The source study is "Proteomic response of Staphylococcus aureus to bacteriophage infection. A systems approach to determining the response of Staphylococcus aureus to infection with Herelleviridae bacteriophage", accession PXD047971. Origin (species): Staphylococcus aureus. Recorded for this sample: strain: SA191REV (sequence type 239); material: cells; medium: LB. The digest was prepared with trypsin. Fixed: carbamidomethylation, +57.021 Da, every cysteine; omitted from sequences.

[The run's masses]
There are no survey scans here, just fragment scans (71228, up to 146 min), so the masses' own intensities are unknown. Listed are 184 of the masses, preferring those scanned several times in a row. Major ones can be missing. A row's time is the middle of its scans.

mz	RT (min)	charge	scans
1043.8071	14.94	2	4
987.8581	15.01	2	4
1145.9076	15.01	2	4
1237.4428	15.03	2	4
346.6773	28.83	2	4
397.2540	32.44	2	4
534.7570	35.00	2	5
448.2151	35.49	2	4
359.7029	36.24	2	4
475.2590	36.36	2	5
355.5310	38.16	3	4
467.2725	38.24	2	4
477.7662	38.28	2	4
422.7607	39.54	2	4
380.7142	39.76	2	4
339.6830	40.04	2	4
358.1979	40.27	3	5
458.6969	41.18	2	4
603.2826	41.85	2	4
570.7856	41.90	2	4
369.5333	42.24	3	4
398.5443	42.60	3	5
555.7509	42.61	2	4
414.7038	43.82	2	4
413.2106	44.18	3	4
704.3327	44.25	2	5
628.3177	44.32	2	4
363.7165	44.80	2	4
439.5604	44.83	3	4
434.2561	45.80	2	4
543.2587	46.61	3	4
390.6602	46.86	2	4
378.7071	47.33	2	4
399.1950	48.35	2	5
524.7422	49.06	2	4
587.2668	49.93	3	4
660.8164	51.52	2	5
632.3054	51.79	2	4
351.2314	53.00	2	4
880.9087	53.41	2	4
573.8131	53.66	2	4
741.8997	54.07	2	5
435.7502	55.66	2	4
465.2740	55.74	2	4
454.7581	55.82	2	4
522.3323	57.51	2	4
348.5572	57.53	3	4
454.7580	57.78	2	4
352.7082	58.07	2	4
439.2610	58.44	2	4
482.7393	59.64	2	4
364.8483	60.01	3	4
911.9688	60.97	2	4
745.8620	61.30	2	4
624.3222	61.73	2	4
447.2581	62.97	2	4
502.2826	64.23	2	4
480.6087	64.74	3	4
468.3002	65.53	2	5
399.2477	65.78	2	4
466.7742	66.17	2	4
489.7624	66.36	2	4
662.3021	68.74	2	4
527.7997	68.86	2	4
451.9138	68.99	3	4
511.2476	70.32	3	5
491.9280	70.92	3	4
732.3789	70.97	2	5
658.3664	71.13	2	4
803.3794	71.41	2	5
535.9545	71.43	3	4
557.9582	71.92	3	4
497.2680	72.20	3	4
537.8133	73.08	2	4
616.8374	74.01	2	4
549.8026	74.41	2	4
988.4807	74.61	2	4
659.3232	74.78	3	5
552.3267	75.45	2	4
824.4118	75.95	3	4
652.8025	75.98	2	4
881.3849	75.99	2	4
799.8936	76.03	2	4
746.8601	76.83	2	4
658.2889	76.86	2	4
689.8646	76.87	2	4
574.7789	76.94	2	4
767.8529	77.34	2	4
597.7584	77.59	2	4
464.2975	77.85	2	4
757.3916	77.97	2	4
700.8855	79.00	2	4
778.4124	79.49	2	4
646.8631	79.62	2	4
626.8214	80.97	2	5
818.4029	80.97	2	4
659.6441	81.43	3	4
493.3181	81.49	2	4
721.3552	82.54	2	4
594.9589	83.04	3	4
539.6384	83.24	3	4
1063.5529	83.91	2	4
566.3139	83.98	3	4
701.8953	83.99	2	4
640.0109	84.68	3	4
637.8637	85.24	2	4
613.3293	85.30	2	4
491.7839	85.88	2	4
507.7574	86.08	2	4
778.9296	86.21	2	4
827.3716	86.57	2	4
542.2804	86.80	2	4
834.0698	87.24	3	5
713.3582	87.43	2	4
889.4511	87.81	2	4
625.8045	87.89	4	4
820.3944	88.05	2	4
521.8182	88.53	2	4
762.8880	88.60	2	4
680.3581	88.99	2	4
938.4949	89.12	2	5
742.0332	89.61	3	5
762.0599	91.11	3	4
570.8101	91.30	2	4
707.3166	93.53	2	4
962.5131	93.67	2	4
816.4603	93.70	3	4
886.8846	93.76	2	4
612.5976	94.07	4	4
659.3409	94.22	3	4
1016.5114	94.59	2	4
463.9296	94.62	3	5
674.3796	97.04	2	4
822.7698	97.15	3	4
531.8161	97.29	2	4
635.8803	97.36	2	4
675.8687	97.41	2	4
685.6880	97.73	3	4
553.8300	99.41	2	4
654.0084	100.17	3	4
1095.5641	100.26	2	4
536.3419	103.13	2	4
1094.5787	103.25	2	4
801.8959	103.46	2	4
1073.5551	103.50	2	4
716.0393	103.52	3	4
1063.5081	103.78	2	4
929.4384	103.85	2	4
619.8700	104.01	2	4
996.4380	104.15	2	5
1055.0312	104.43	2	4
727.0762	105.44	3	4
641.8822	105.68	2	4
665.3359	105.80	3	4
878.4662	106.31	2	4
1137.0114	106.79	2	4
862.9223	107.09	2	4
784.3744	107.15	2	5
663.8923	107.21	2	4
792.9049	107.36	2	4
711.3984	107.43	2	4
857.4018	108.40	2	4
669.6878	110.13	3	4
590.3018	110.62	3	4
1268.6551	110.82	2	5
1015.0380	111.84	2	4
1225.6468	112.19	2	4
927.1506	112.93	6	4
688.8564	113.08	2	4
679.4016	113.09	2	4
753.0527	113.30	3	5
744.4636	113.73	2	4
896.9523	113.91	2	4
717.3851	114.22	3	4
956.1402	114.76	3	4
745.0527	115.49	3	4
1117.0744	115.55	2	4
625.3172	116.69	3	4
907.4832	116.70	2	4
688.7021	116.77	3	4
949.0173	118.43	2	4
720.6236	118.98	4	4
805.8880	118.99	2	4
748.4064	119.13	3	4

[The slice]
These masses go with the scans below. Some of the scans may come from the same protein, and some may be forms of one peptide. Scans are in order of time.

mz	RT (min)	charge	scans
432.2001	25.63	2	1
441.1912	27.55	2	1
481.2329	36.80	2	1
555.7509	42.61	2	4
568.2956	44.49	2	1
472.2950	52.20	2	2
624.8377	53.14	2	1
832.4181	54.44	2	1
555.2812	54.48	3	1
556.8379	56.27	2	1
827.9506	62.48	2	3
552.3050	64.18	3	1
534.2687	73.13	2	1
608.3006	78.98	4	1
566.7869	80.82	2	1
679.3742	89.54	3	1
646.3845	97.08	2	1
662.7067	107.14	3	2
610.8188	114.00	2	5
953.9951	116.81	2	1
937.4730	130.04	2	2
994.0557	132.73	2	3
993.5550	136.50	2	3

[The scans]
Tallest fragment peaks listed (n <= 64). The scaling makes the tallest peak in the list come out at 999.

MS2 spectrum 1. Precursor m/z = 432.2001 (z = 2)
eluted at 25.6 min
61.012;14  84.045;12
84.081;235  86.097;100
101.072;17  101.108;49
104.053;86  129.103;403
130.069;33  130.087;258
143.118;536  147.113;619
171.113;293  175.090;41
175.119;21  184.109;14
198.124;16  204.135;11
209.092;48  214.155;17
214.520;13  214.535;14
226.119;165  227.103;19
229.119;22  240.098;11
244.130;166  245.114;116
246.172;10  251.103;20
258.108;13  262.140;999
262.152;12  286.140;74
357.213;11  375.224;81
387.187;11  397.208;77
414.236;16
Candidates:
#1 MAQEQEK - 0.40
#2 something else - 0.60
From: Nucleoid-associated protein SAV0479 (SAV0479, P67262), if the peptide is right
Fragment assignments: 84.05 (imm(E-18)), 84.08 (imm(K-17)), 101.07 (imm(Q)), 101.11 (imm(K)), 104.05 (imm(M)), 129.10 (y1-18), 130.09 (y1-17), 147.11 (y1), 175.09 (a2), 387.19 (y3-17)

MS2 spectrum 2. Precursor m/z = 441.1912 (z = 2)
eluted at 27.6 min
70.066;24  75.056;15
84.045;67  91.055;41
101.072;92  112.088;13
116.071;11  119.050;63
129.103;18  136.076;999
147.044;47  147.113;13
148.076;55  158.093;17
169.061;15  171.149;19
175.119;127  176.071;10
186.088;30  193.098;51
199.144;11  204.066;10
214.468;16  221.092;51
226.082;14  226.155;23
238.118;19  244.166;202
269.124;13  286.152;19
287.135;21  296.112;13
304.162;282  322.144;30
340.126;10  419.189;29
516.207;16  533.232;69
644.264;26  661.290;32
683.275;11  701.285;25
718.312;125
Candidates:
#1 YGQNDER - 0.99
From: Small ribosomal subunit protein uS8 (rpsH, P66629)
Fragment assignments: 84.05 (imm(E-18)), 101.07 (imm(Q)), 112.09 (imm(R-17)), 136.08 (imm(Y)), 158.09 (y1-17), 175.12 (y1), 186.09 (int. GQ), 193.10 (a2), 221.09 (b2), 286.15 (y2-18), 287.14 (y2-17), 304.16 (y2), 322.14 (y5-18(2+)), 419.19 (y3), 516.21 (y4-17), 533.23 (y4), 644.26 (y5-17), 661.29 (y5), 701.29 (y6-17), 718.31 (y6)

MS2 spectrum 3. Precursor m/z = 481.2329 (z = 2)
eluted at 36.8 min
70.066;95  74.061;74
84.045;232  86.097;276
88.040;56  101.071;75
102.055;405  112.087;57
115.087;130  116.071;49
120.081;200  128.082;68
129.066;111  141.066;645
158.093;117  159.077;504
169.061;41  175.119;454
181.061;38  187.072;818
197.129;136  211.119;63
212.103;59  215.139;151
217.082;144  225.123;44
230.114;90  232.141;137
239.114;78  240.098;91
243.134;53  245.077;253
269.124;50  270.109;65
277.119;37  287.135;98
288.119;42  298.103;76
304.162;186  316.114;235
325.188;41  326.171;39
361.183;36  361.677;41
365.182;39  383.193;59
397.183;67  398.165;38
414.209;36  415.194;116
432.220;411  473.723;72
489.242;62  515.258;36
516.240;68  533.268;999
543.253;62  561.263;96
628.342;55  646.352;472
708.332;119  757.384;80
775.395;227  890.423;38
Candidates:
#1 ADELTQER - 0.99
From: Nucleoid-associated protein SAV0479 (SAV0479, P67262)
Fragment assignments: 74.06 (imm(T)), 84.05 (imm(E-18)), 86.10 (imm(L/I)), 88.04 (imm(D)), 101.07 (imm(Q)), 102.06 (imm(E)), 112.09 (imm(R-17)), 158.09 (y1-17), 159.08 (a2), 169.06 (b2-18), 175.12 (y1), 187.07 (b2), 197.13 (int. LT-18), 212.10 (int. TQ-18), 215.14 (int. LT), 217.08 (int. DE-28), 225.12 (int. EL-18), 230.11 (int. TQ), 243.13 (int. EL), 245.08 (int. DE), 287.14 (y2-17), 288.12 (a3), 298.10 (b3-18), 304.16 (y2), 316.11 (b3), 414.21 (y3-18), 415.19 (y3-17), 432.22 (y3), 515.26 (y4-18), 516.24 (y4-17), 533.27 (y4), 628.34 (y5-18), 646.35 (y5), 757.38 (y6-18), 775.40 (y6), 890.42 (y7)

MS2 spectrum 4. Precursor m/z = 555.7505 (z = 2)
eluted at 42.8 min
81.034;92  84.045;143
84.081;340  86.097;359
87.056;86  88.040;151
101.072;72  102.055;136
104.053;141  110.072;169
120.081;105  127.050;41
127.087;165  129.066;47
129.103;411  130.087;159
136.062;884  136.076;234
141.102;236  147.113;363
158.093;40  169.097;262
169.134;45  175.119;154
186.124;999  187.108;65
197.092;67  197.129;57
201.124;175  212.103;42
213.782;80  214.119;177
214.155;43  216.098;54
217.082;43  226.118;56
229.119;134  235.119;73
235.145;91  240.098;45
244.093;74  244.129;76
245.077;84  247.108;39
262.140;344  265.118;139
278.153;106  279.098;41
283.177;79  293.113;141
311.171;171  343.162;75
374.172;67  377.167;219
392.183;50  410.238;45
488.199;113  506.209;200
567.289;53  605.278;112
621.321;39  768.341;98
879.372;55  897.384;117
Candidates:
#1 NVEYVEDDK - 0.99
From: Small ribosomal subunit protein uS8 (rpsH, P66629)
Fragment assignments: 84.05 (imm(E-18)), 84.08 (imm(K-17)), 87.06 (a1), 88.04 (imm(D)), 102.06 (imm(E)), 129.10 (y1-18), 130.09 (y1-17), 136.08 (imm(Y)), 147.11 (y1), 186.12 (a2), 197.09 (b2-17), 214.12 (b2), 244.13 (y2-18), 262.14 (y2), 343.16 (b3), 374.17 (int. VEY-18), 377.17 (y3), 392.18 (int. VEY), 488.20 (y4-18), 506.21 (y4), 605.28 (y5), 768.34 (y6), 879.37 (y7-18), 897.38 (y7)

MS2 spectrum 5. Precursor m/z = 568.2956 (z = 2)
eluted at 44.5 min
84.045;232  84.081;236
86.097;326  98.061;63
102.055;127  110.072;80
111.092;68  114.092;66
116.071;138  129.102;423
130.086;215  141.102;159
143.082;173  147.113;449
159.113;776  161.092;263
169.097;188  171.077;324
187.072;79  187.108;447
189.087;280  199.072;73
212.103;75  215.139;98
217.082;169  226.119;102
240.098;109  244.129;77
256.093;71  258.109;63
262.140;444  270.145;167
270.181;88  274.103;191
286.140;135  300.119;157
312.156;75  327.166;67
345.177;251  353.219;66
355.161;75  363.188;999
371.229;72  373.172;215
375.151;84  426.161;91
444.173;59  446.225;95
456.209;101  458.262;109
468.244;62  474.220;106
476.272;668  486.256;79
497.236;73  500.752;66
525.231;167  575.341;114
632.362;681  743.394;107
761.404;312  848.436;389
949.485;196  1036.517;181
Candidates:
#1 VSTSEGVITDK - 0.99
From: Small ribosomal subunit protein uS8 (rpsH, P66629)
Fragment assignments: 84.05 (imm(E-18)), 84.08 (imm(K-17)), 86.10 (imm(L/I)), 102.06 (imm(E)), 129.10 (y1-18), 130.09 (y1-17), 147.11 (y1), 159.11 (a2), 161.09 (int. ST-28), 169.10 (b2-18), 171.08 (int. ST-18), 187.07 (int. EG), 187.11 (b2), 189.09 (int. ST), 199.07 (int. SE-18), 215.14 (int. IT), 217.08 (int. SE), 244.13 (y2-18), 256.09 (int. SEG-18), 262.14 (y2), 270.15 (b3-18), 270.18 (int. GVI), 274.10 (int. SEG), 286.14 (int. EGV), 345.18 (y3-18), 363.19 (y3), 371.23 (int. GVIT), 373.17 (int. SEGV), 375.15 (int. TSEG), 458.26 (y4-18), 476.27 (y4), 575.34 (y5), 632.36 (y6), 743.39 (y7-18), 761.40 (y7), 848.44 (y8), 949.49 (y9), 1036.52 (y10)

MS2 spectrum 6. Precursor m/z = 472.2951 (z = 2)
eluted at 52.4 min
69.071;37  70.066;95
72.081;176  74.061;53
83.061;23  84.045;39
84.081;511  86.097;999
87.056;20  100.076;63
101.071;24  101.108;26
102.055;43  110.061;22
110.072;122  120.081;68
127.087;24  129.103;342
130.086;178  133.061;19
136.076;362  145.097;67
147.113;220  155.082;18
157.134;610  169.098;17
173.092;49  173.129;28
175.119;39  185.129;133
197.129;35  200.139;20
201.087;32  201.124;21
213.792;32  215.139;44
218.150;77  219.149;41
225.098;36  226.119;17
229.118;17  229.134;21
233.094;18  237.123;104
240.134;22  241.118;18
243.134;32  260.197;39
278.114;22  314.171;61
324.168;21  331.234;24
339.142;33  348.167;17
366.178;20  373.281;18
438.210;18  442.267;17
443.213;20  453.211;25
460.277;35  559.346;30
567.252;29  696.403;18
Candidates:
#1 KEIAEILK - 0.98
From: Small ribosomal subunit protein uS8 (rpsH, P66629)
Fragment assignments: 84.05 (imm(E-18)), 84.08 (imm(K-17)), 86.10 (imm(L/I)), 101.11 (a1), 102.06 (imm(E)), 129.10 (y1-18), 130.09 (y1-17), 147.11 (y1), 240.13 (b2-18), 241.12 (b2-17), 260.20 (y2), 314.17 (int. EIA), 373.28 (y3), 442.27 (b4), 443.21 (int. EIAE)

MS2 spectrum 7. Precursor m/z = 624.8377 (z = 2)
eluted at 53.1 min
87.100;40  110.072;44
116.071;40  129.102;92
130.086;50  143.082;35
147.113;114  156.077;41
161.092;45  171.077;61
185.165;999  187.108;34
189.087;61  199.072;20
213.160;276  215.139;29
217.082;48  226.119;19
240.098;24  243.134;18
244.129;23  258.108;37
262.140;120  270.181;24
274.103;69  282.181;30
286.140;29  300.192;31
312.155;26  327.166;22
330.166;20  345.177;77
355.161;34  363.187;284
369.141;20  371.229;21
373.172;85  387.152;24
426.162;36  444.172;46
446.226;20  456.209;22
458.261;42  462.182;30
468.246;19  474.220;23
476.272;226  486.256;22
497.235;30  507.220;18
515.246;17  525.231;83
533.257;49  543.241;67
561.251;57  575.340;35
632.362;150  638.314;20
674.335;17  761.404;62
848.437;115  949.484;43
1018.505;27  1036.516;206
Against scan 5, this peptide measures about 113.08 Da heavier. Shared peaks include that scan's y3, y4, y5, y6, y7, y8, y9 and y10. Shifted by that mass: scan 5's b2 to 300.19 (b3 here).
Candidates:
#1 LVSTSEGVITDK - 0.99
From: Small ribosomal subunit protein uS8 (rpsH, P66629)
Fragment assignments: 129.10 (y1-18), 130.09 (y1-17), 147.11 (y1), 161.09 (int. ST-28), 171.08 (int. ST-18), 185.17 (a2), 187.11 (int. VS), 189.09 (int. ST), 199.07 (int. SE-18), 213.16 (b2), 215.14 (int. IT), 217.08 (int. SE), 244.13 (y2-18), 262.14 (y2), 270.18 (int. GVI), 274.10 (int. SEG), 282.18 (b3-18), 286.14 (int. EGV), 300.19 (b3), 312.16 (int. ITD-18), 330.17 (int. ITD), 345.18 (y3-18), 363.19 (y3), 371.23 (int. GVIT), 373.17 (int. SEGV), 458.26 (y4-18), 476.27 (y4), 575.34 (y5), 632.36 (y6), 674.34 (b7), 761.40 (y7), 848.44 (y8), 949.48 (y9), 1018.51 (y10-18), 1036.52 (y10)

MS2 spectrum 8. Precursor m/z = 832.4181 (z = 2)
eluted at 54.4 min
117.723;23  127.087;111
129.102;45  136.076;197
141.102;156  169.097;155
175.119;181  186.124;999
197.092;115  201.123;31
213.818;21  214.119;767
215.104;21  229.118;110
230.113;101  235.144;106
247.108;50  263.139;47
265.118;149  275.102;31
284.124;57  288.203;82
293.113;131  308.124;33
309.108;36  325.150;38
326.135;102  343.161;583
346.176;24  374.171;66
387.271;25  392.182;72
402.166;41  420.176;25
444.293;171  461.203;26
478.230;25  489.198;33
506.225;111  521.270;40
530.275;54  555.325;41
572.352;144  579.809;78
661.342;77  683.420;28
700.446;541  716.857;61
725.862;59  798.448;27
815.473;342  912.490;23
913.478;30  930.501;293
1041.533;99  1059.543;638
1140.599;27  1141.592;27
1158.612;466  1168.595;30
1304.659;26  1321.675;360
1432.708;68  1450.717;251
Against scan 4, this peptide measures about 553.34 Da heavier. Shared peaks include scan 4's b2 and b3. Shifted by that mass: scan 4's y1 to 700.45 (y6 here), y2 to 815.47 (y7 here), y3 to 930.50 (y8 here), y4 to 1059.54 (y9 here), y5 to 1158.61 (y10 here).
Candidates:
#1 NVEYVEDDKQGVLR - 0.99
From: Small ribosomal subunit protein uS8 (rpsH, P66629)
Fragment assignments: 136.08 (imm(Y)), 175.12 (y1), 186.12 (a2), 197.09 (b2-17), 201.12 (int. VE-28), 214.12 (b2), 229.12 (int. VE), 235.14 (int. YV-28), 263.14 (int. YV), 265.12 (int. EY-28), 275.10 (int. EY-18), 288.20 (y2), 293.11 (int. EY), 325.15 (b3-18), 326.14 (b3-17), 343.16 (b3), 374.17 (int. VEY-18), 387.27 (y3), 392.18 (int. VEY), 444.29 (y4), 478.23 (a4), 489.20 (b4-17), 506.23 (b4), 521.27 (y9-18(2+)), 530.28 (y9(2+)), 555.33 (y5-17), 572.35 (y5), 579.81 (y10(2+)), 661.34 (y11(2+)), 683.42 (y6-17), 700.45 (y6), 716.86 (y12-18(2+)), 725.86 (y12(2+)), 798.45 (y7-17), 815.47 (y7), 912.49 (y8-18), 913.48 (y8-17), 930.50 (y8), 1041.53 (y9-18), 1059.54 (y9), 1140.60 (y10-18), 1141.59 (y10-17), 1158.61 (y10), 1304.66 (y11-17), 1321.68 (y11), 1432.71 (y12-18), 1450.72 (y12)

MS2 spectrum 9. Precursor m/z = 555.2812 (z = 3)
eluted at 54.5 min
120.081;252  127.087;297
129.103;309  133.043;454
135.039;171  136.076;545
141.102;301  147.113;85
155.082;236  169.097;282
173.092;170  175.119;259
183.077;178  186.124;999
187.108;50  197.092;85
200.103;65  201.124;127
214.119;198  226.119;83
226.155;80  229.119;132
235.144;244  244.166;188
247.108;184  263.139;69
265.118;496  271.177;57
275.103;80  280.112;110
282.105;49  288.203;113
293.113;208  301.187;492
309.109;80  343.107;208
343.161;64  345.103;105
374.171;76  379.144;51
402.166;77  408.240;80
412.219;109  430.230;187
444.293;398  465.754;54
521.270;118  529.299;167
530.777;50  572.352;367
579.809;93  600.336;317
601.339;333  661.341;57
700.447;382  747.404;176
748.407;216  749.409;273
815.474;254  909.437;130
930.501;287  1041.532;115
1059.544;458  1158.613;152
Same neutral mass as scan 8, in a different charge state and at about the same time. The peaks in common include that scan's y5, y6, y7, y8, y9, y10, y10(2+) and y11(2+).
Candidates:
#1 NVEYVEDDKQGVLR - 0.99
From: Small ribosomal subunit protein uS8 (rpsH, P66629)
Fragment assignments: 136.08 (imm(Y)), 175.12 (y1), 186.12 (a2), 197.09 (b2-17), 214.12 (b2), 271.18 (y2-17), 288.20 (y2), 343.16 (b3), 408.24 (y7(2+)), 444.29 (y4), 465.75 (y8(2+)), 521.27 (y9-18(2+)), 572.35 (y5), 579.81 (y10(2+)), 661.34 (y11(2+)), 700.45 (y6), 815.47 (y7), 930.50 (y8), 1041.53 (y9-18), 1059.54 (y9), 1158.61 (y10)
Another precursor seems to contribute: EACFAVEGPK/2 at m/z 554.26, with 147.11 (y1), 244.17 (y2), 301.19 (y3), 430.23 (y4), 529.30 (y5), 600.34 (y6), 747.40 (y7)

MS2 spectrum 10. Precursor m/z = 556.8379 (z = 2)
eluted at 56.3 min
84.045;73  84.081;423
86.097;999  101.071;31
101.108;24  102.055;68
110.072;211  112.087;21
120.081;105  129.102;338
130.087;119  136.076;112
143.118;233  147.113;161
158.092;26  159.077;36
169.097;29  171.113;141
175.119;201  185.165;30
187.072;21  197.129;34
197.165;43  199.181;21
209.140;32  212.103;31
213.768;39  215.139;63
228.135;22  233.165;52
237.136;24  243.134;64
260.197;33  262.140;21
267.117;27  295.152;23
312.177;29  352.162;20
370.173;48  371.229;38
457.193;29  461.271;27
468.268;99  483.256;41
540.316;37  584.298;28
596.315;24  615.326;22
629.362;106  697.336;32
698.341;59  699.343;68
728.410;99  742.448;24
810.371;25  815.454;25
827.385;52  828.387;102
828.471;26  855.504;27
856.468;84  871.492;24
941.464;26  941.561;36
Candidates:
#1 KLELPASNIK - 0.85
#2 something else - 0.15
From: Small ribosomal subunit protein uS8 (rpsH, P66629)
Fragment assignments: 84.05 (imm(E-18)), 84.08 (imm(K-17)), 86.10 (imm(L/I)), 101.11 (a1), 102.06 (imm(E)), 129.10 (y1-18), 130.09 (y1-17), 147.11 (y1), 260.20 (y2), 370.17 (int. PASN), 371.23 (b3), 461.27 (y4), 483.26 (int. PASNI), 629.36 (y6), 742.45 (y7), 871.49 (y8)

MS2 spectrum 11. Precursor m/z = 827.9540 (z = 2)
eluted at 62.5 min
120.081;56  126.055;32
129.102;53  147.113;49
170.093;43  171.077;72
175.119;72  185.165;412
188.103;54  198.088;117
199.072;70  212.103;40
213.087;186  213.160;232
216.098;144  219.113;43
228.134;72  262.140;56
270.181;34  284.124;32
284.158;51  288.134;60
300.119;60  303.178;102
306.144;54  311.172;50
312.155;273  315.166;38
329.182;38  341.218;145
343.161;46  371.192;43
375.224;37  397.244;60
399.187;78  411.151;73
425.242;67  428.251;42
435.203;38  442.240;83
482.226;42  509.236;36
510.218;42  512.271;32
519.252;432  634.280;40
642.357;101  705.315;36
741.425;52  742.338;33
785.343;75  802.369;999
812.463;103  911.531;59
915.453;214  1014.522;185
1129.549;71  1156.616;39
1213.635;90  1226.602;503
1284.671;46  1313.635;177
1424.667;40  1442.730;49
Candidates:
#1 IVGTAGGGMVAVTVTGHK - 0.99
From: Nucleoid-associated protein SAV0479 (SAV0479, P67262)
Fragment assignments: 129.10 (y1-18), 147.11 (y1), 185.17 (a2), 213.16 (b2), 270.18 (b3), 442.24 (y4), 642.36 (y6), 741.43 (y7), 812.46 (y8), 911.53 (y9), 1156.62 (y12), 1213.64 (y13), 1284.67 (y14), 1442.73 (y16)

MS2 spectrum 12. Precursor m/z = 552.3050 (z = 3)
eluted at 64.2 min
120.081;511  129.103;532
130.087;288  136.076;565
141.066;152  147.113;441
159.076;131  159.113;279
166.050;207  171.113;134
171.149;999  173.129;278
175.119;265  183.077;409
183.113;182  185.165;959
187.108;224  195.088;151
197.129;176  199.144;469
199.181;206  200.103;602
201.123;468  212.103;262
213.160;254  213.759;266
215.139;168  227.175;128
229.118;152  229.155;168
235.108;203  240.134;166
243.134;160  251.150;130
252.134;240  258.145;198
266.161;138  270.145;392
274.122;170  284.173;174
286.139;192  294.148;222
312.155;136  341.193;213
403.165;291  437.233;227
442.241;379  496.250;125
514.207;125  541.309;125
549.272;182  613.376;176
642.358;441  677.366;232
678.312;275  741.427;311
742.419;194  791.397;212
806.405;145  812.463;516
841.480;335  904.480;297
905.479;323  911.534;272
The same neutral mass as scan 11, at another charge, but 2 min later. Shared peaks include that scan's b2, y1, y4, y6, y7, y8 and y9.
Candidates:
#1 IVGTAGGGMVAVTVTGHK - 0.99
From: Nucleoid-associated protein SAV0479 (SAV0479, P67262)
Fragment assignments: 129.10 (y1-18), 130.09 (y1-17), 147.11 (y1), 185.17 (a2), 213.16 (b2), 240.13 (int. VGT-18), 258.15 (int. VGT), 266.16 (y2-18), 284.17 (y2), 341.19 (y3), 442.24 (y4), 541.31 (y5), 642.36 (y6), 741.43 (y7), 812.46 (y8), 911.53 (y9)

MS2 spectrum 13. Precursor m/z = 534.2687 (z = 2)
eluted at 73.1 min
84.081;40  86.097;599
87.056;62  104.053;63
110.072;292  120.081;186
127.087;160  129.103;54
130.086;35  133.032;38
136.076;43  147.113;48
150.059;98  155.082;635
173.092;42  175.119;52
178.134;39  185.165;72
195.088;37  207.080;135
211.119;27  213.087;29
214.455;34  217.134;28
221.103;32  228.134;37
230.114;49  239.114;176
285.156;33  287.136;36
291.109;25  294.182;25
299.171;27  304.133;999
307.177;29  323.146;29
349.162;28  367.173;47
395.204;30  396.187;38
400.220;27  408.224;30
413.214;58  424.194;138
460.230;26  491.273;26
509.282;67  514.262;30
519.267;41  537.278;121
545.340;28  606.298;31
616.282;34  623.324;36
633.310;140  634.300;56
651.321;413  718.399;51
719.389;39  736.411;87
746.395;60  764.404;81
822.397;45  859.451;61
Candidates:
#1 HTQGLNIPGM - 0.99
From: Nucleoid-associated protein SAV0479 (SAV0479, P67262)
Fragment assignments: 86.10 (imm(L/I)), 87.06 (imm(N)), 104.05 (imm(M)), 110.07 (imm(H)), 127.09 (int. PG-28), 150.06 (y1), 155.08 (int. PG), 207.08 (y2), 211.12 (a2), 221.10 (b2-18), 228.13 (int. LN), 230.11 (int. TQ), 239.11 (b2), 285.16 (int. GLN), 287.14 (int. TQG), 299.17 (int. QGL), 304.13 (y3), 349.16 (b3-18), 367.17 (b3), 400.22 (int. TQGL), 413.21 (int. QGLN), 424.19 (b4), 509.28 (a5), 519.27 (b5-18), 537.28 (b5), 623.32 (a6), 633.31 (b6-18), 634.30 (b6-17), 651.32 (b6), 736.41 (a7), 746.40 (b7-18), 764.40 (b7)

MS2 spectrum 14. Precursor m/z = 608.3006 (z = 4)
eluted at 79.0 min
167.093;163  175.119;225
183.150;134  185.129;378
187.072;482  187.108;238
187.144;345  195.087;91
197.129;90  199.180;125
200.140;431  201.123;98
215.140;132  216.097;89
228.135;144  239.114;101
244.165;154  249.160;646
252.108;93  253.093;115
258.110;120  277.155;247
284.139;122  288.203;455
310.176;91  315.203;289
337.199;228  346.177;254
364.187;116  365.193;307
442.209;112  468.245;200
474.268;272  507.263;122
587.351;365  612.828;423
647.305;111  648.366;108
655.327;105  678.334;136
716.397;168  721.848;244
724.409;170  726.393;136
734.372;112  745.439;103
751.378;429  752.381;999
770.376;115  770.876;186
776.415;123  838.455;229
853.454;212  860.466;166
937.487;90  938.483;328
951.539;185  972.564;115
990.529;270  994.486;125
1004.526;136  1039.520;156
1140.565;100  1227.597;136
Candidates:
#1 DAAGELEAHHADYVINHLGELR - 0.90
From: HAD family hydrolase (G0004_04045, A0A6B3IIS3)
Fragment assignments: 175.12 (y1), 187.07 (b2), 258.11 (b3), 288.20 (y2), 474.27 (y4), 587.35 (y5), 724.41 (y6), 838.46 (y7), 951.54 (y8)

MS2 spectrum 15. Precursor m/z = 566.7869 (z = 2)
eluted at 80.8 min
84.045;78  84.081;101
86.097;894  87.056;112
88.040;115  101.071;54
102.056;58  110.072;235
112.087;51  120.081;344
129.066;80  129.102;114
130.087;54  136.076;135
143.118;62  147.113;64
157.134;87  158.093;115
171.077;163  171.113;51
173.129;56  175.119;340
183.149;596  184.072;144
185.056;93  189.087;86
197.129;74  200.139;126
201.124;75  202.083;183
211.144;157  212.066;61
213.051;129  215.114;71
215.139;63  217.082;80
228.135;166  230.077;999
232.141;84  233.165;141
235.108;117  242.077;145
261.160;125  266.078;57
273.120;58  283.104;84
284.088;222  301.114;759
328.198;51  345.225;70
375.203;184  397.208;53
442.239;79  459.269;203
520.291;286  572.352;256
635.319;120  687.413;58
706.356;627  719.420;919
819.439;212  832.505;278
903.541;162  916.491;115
Candidates:
#1 TDPIADMLTR - 0.99
From: Small ribosomal subunit protein uS8 (rpsH, P66629)
Fragment assignments: 86.10 (imm(L/I)), 88.04 (imm(D)), 112.09 (imm(R-17)), 158.09 (y1-17), 175.12 (y1), 189.09 (a2), 217.08 (b2), 397.21 (int. DPIA), 520.29 (y4), 635.32 (y5), 706.36 (y6), 819.44 (y7), 916.49 (y8)

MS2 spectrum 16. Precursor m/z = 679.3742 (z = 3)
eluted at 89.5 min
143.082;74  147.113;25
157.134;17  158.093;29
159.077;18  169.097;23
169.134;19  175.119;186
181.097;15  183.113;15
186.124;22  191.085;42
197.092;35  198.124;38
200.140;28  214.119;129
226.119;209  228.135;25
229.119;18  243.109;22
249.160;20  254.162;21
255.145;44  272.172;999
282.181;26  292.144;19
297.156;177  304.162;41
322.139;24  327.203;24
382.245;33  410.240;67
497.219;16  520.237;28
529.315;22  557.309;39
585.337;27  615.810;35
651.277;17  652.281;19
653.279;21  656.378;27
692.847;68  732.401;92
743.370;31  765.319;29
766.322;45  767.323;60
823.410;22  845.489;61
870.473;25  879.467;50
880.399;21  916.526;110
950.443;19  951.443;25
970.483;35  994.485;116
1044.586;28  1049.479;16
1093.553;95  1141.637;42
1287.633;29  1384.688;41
Candidates:
#1 TGYIYQEIILRPVDEVK - 0.60
#2 something else - 0.40
From: HAD family hydrolase (G0004_04045, A0A6B3IIS3), if the peptide is right
Fragment assignments: 147.11 (y1), 159.08 (b2), 322.14 (b3), 950.44 (b8-18), 951.44 (b8-17)
Another precursor seems to contribute: SMPQALFVVDPR/2 at m/z 680.36, with 175.12 (y1), 272.17 (y2), 585.34 (y5), 732.40 (y6), 845.49 (y7), 916.53 (y8), 1044.59 (y9), 1141.64 (y10)

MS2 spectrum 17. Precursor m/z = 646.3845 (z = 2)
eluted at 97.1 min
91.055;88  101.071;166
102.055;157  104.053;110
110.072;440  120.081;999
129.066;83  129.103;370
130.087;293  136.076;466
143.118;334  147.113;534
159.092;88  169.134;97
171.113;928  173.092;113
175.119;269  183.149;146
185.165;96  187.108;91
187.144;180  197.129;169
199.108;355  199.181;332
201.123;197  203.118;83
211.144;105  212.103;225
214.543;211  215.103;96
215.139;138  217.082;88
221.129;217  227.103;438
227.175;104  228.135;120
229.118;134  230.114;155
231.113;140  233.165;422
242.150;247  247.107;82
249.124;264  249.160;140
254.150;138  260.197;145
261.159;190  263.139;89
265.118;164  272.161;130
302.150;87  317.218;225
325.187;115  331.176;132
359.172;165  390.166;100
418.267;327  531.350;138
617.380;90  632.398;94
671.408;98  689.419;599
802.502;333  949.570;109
Candidates:
#1 IGATFIGTLTGLK - 0.50
#2 LGATFIGTLTGLK - 0.50
The sequence fits with Ile and with Leu.
From: HAD family hydrolase (G0004_04045, A0A6B3IIS3)
Fragment assignments (best match): 120.08 (imm(F)), 129.10 (y1-18), 130.09 (y1-17), 143.12 (a2), 147.11 (y1), 171.11 (b2), 212.10 (int. GAT-18), 230.11 (int. GAT), 242.15 (b3), 254.15 (int. IGT-18), 260.20 (y2), 272.16 (int. IGT), 317.22 (y3), 325.19 (b4-18), 418.27 (y4), 531.35 (y5), 632.40 (y6), 671.41 (y7-18), 689.42 (y7), 802.50 (y8), 949.57 (y9)

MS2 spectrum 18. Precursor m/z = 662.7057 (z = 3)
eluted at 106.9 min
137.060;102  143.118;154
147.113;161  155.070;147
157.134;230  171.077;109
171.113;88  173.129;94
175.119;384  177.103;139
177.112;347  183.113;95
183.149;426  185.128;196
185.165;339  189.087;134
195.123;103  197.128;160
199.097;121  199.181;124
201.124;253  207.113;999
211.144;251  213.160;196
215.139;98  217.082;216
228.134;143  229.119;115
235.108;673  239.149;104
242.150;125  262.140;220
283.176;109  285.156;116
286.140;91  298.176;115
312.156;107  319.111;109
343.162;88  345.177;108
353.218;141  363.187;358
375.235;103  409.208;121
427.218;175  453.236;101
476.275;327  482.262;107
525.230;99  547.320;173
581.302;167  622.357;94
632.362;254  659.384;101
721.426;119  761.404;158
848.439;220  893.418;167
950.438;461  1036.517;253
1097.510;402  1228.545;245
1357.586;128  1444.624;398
Relative to scan 7, this peptide measures about 737.43 Da heavier. Shared peaks include that scan's y1, y2, y3, y4, y6, y7, y8 and y10.
Candidates:
#1 VLNGLGIALVSTSEGVITDK - 0.90
From: Small ribosomal subunit protein uS8 (rpsH, P66629)
Fragment assignments: 147.11 (y1), 185.17 (a2), 213.16 (b2), 228.13 (int. GLG), 242.15 (int. GIA), 262.14 (y2), 285.16 (int. LNG), 286.14 (int. EGV), 345.18 (y3-18), 363.19 (y3), 476.28 (y4), 632.36 (y6), 721.43 (b8-17), 761.40 (y7), 848.44 (y8), 1036.52 (y10)

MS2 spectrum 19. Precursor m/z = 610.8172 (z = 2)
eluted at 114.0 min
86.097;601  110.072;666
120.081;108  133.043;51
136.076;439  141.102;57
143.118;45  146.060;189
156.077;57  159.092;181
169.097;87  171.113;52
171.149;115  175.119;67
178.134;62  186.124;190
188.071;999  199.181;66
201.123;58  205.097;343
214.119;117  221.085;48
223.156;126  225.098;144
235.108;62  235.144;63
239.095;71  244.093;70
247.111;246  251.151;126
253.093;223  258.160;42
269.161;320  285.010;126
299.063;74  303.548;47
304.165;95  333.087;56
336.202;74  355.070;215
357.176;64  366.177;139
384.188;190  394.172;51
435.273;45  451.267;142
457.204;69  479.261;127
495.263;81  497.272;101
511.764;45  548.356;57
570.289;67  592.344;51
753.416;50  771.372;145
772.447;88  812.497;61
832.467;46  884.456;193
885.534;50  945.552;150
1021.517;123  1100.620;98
Candidates:
#1 NVGGEIIAYVW - 0.99
From: Small ribosomal subunit protein uS8 (rpsH, P66629)
Fragment assignments: 86.10 (imm(L/I)), 136.08 (imm(Y)), 159.09 (imm(W)), 186.12 (a2), 205.10 (y1), 214.12 (b2), 244.09 (int. GGE), 304.17 (y2), 357.18 (int. GGEI), 457.20 (b5), 570.29 (b6)

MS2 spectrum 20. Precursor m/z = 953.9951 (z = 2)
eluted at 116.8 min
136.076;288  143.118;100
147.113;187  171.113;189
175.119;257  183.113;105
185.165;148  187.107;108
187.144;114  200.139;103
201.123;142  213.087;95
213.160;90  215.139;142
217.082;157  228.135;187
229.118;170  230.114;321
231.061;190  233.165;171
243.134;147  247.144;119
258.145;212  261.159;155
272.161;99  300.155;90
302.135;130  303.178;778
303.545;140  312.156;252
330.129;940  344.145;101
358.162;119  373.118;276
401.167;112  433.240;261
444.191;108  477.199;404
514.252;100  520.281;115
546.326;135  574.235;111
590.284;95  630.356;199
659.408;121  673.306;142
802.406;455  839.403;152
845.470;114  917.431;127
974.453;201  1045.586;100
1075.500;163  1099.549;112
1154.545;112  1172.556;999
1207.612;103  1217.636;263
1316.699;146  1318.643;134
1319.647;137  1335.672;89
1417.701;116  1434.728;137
Candidates:
#1 DDVFIVGDSLADLLSAQK as its M+1 isotope - 0.99
From: HAD family hydrolase (G0004_04045, A0A6B3IIS3)
Fragment assignments: 147.11 (y1), 231.06 (b2), 258.15 (y2-17), 272.16 (int. SLA), 300.16 (int. LAD), 302.14 (a3), 330.13 (b3), 433.24 (y4), 477.20 (b4), 546.33 (y5), 590.28 (b5), 659.41 (y6), 845.47 (y8), 1045.59 (y10), 1217.64 (y12), 1316.70 (y13)

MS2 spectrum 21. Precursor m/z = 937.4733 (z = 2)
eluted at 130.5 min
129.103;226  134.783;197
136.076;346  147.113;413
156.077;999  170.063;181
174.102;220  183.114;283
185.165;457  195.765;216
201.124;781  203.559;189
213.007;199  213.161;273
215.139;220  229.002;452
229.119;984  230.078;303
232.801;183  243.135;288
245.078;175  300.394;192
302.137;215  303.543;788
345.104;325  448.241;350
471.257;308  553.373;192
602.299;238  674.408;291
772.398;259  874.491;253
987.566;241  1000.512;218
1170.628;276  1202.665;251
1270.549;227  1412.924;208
Candidates: unidentified

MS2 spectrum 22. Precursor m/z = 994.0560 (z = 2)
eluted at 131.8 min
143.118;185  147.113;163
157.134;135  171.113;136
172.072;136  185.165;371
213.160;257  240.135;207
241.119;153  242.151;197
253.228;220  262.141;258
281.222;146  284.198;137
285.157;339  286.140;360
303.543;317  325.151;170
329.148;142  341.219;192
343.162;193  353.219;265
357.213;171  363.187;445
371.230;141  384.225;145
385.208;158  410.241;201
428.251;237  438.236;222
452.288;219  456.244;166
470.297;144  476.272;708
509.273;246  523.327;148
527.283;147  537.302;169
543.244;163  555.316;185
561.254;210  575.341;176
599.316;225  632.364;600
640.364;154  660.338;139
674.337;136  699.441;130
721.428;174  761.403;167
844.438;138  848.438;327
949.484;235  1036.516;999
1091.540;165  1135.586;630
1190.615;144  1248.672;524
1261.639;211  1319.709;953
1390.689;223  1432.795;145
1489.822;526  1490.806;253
Relative to scan 18, the neutral mass is about 1.00 Da heavier. Recurring here: scan 18's y1, y2, y3, y4, y6, y7, y8 and y10.
Candidates:
#1 VLN(deam)GLGIALVSTSEGVITDK - 0.95
From: Small ribosomal subunit protein uS8 (rpsH, P66629)
Fragment assignments: 143.12 (int. GL-28), 147.11 (y1), 171.11 (int. GL), 185.17 (a2), 213.16 (b2), 242.15 (int. GIA), 262.14 (y2), 284.20 (int. LGI), 286.14 (int. LN(deam)G), 341.22 (int. GLGI), 343.16 (int. N(deam)GLG), 357.21 (a4), 363.19 (y3), 371.23 (int. ALVS), 385.21 (b4), 476.27 (y4), 537.30 (b6-18), 555.32 (b6), 575.34 (y5), 632.36 (y6), 721.43 (b8-18), 761.40 (y7), 848.44 (y8), 949.48 (y9), 1036.52 (y10), 1135.59 (y11), 1248.67 (y12), 1319.71 (y13), 1432.80 (y14), 1489.82 (y15)

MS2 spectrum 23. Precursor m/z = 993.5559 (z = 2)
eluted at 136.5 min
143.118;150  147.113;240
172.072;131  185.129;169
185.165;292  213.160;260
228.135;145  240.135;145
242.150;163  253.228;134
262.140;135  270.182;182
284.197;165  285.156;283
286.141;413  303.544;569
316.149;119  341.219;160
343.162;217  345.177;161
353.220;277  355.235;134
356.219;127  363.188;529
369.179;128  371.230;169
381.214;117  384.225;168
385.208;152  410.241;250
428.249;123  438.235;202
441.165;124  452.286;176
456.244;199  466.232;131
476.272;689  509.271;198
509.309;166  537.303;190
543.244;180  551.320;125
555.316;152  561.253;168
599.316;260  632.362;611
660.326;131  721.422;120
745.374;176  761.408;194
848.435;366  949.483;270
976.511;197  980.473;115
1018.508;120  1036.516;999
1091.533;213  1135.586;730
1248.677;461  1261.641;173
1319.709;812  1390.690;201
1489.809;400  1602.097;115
The same neutral mass as scan 18, in a different charge state, but 30 min later. The peaks in common include scan 18's y1, y2, y3, y4, y6, y7, y8 and y10.
Candidates:
#1 VLNGLGIALVSTSEGVITDK - 0.99
From: Small ribosomal subunit protein uS8 (rpsH, P66629)
Fragment assignments: 147.11 (y1), 172.07 (int. NG), 185.13 (int. IA), 185.17 (a2), 213.16 (b2), 228.14 (int. LN), 242.15 (int. GIA), 262.14 (y2), 270.18 (int. GVI), 284.20 (int. LGI), 285.16 (int. LNG), 286.14 (int. EGV), 341.22 (int. GLGI), 345.18 (y3-18), 355.24 (int. LGIA), 363.19 (y3), 371.23 (int. ALVS), 384.23 (b4), 476.27 (y4), 537.30 (b6-17), 632.36 (y6), 721.42 (b8-17), 761.41 (y7), 848.44 (y8), 949.48 (y9), 1018.51 (y10-18), 1036.52 (y10), 1135.59 (y11), 1248.68 (y12), 1319.71 (y13), 1489.81 (y15)

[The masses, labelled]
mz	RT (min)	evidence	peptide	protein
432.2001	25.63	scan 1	MAQEQEK (only a guess)	SAV0479, if the peptide is right
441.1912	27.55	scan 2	YGQNDER	rpsH
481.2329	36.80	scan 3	ADELTQER	SAV0479
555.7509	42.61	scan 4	NVEYVEDDK	rpsH
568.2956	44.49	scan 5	VSTSEGVITDK	rpsH
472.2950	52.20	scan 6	KEIAEILK	rpsH
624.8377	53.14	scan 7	LVSTSEGVITDK	rpsH
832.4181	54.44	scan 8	NVEYVEDDKQGVLR	rpsH
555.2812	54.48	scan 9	NVEYVEDDKQGVLR	rpsH
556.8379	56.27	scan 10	KLELPASNIK	rpsH
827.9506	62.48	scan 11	IVGTAGGGMVAVTVTGHK	SAV0479
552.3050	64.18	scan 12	IVGTAGGGMVAVTVTGHK	SAV0479
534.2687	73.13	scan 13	HTQGLNIPGM	SAV0479
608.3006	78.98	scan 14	DAAGELEAHHADYVINHLGELR	HAD family hydrolase (A0A6B3IIS3)
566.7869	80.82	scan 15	TDPIADMLTR	rpsH
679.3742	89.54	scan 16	TGYIYQEIILRPVDEVK (uncertain)	HAD family hydrolase (A0A6B3IIS3), if the peptide is right
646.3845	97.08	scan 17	IGATFIGTLTGLK (I or L uncertain)	HAD family hydrolase (A0A6B3IIS3)
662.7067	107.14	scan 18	VLNGLGIALVSTSEGVITDK	rpsH
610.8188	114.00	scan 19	NVGGEIIAYVW	rpsH
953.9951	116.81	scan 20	DDVFIVGDSLADLLSAQK as its M+1 isotope	HAD family hydrolase (A0A6B3IIS3)
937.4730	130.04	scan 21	not assigned	-
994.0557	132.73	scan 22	VLN(deam)GLGIALVSTSEGVITDK	rpsH
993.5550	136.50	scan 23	VLNGLGIALVSTSEGVITDK	rpsH

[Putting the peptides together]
- Scans 2, 4, 5, 6, 7, 8, 9, 10, 15, 18, 19, 22 and 23: 10 peptides of Small ribosomal subunit protein uS8 (rpsH, P66629). These scans cover residues 4-13, 24-41, 48-61, 66-72, 97-116 and 122-132 of its 132 residues.
- Scans 3, 11, 12 and 13: 3 peptides of Nucleoid-associated protein SAV0479 (SAV0479, P67262). These scans cover residues 33-50, 85-92 and 96-105 of its 105 residues. Scan 1 may belong here too.
- Scans 14, 17 and 20: 3 peptides of HAD family hydrolase (G0004_04045, A0A6B3IIS3). These scans cover residues 316-346 and 349-370 of its 376 residues. Scan 16 may belong here too.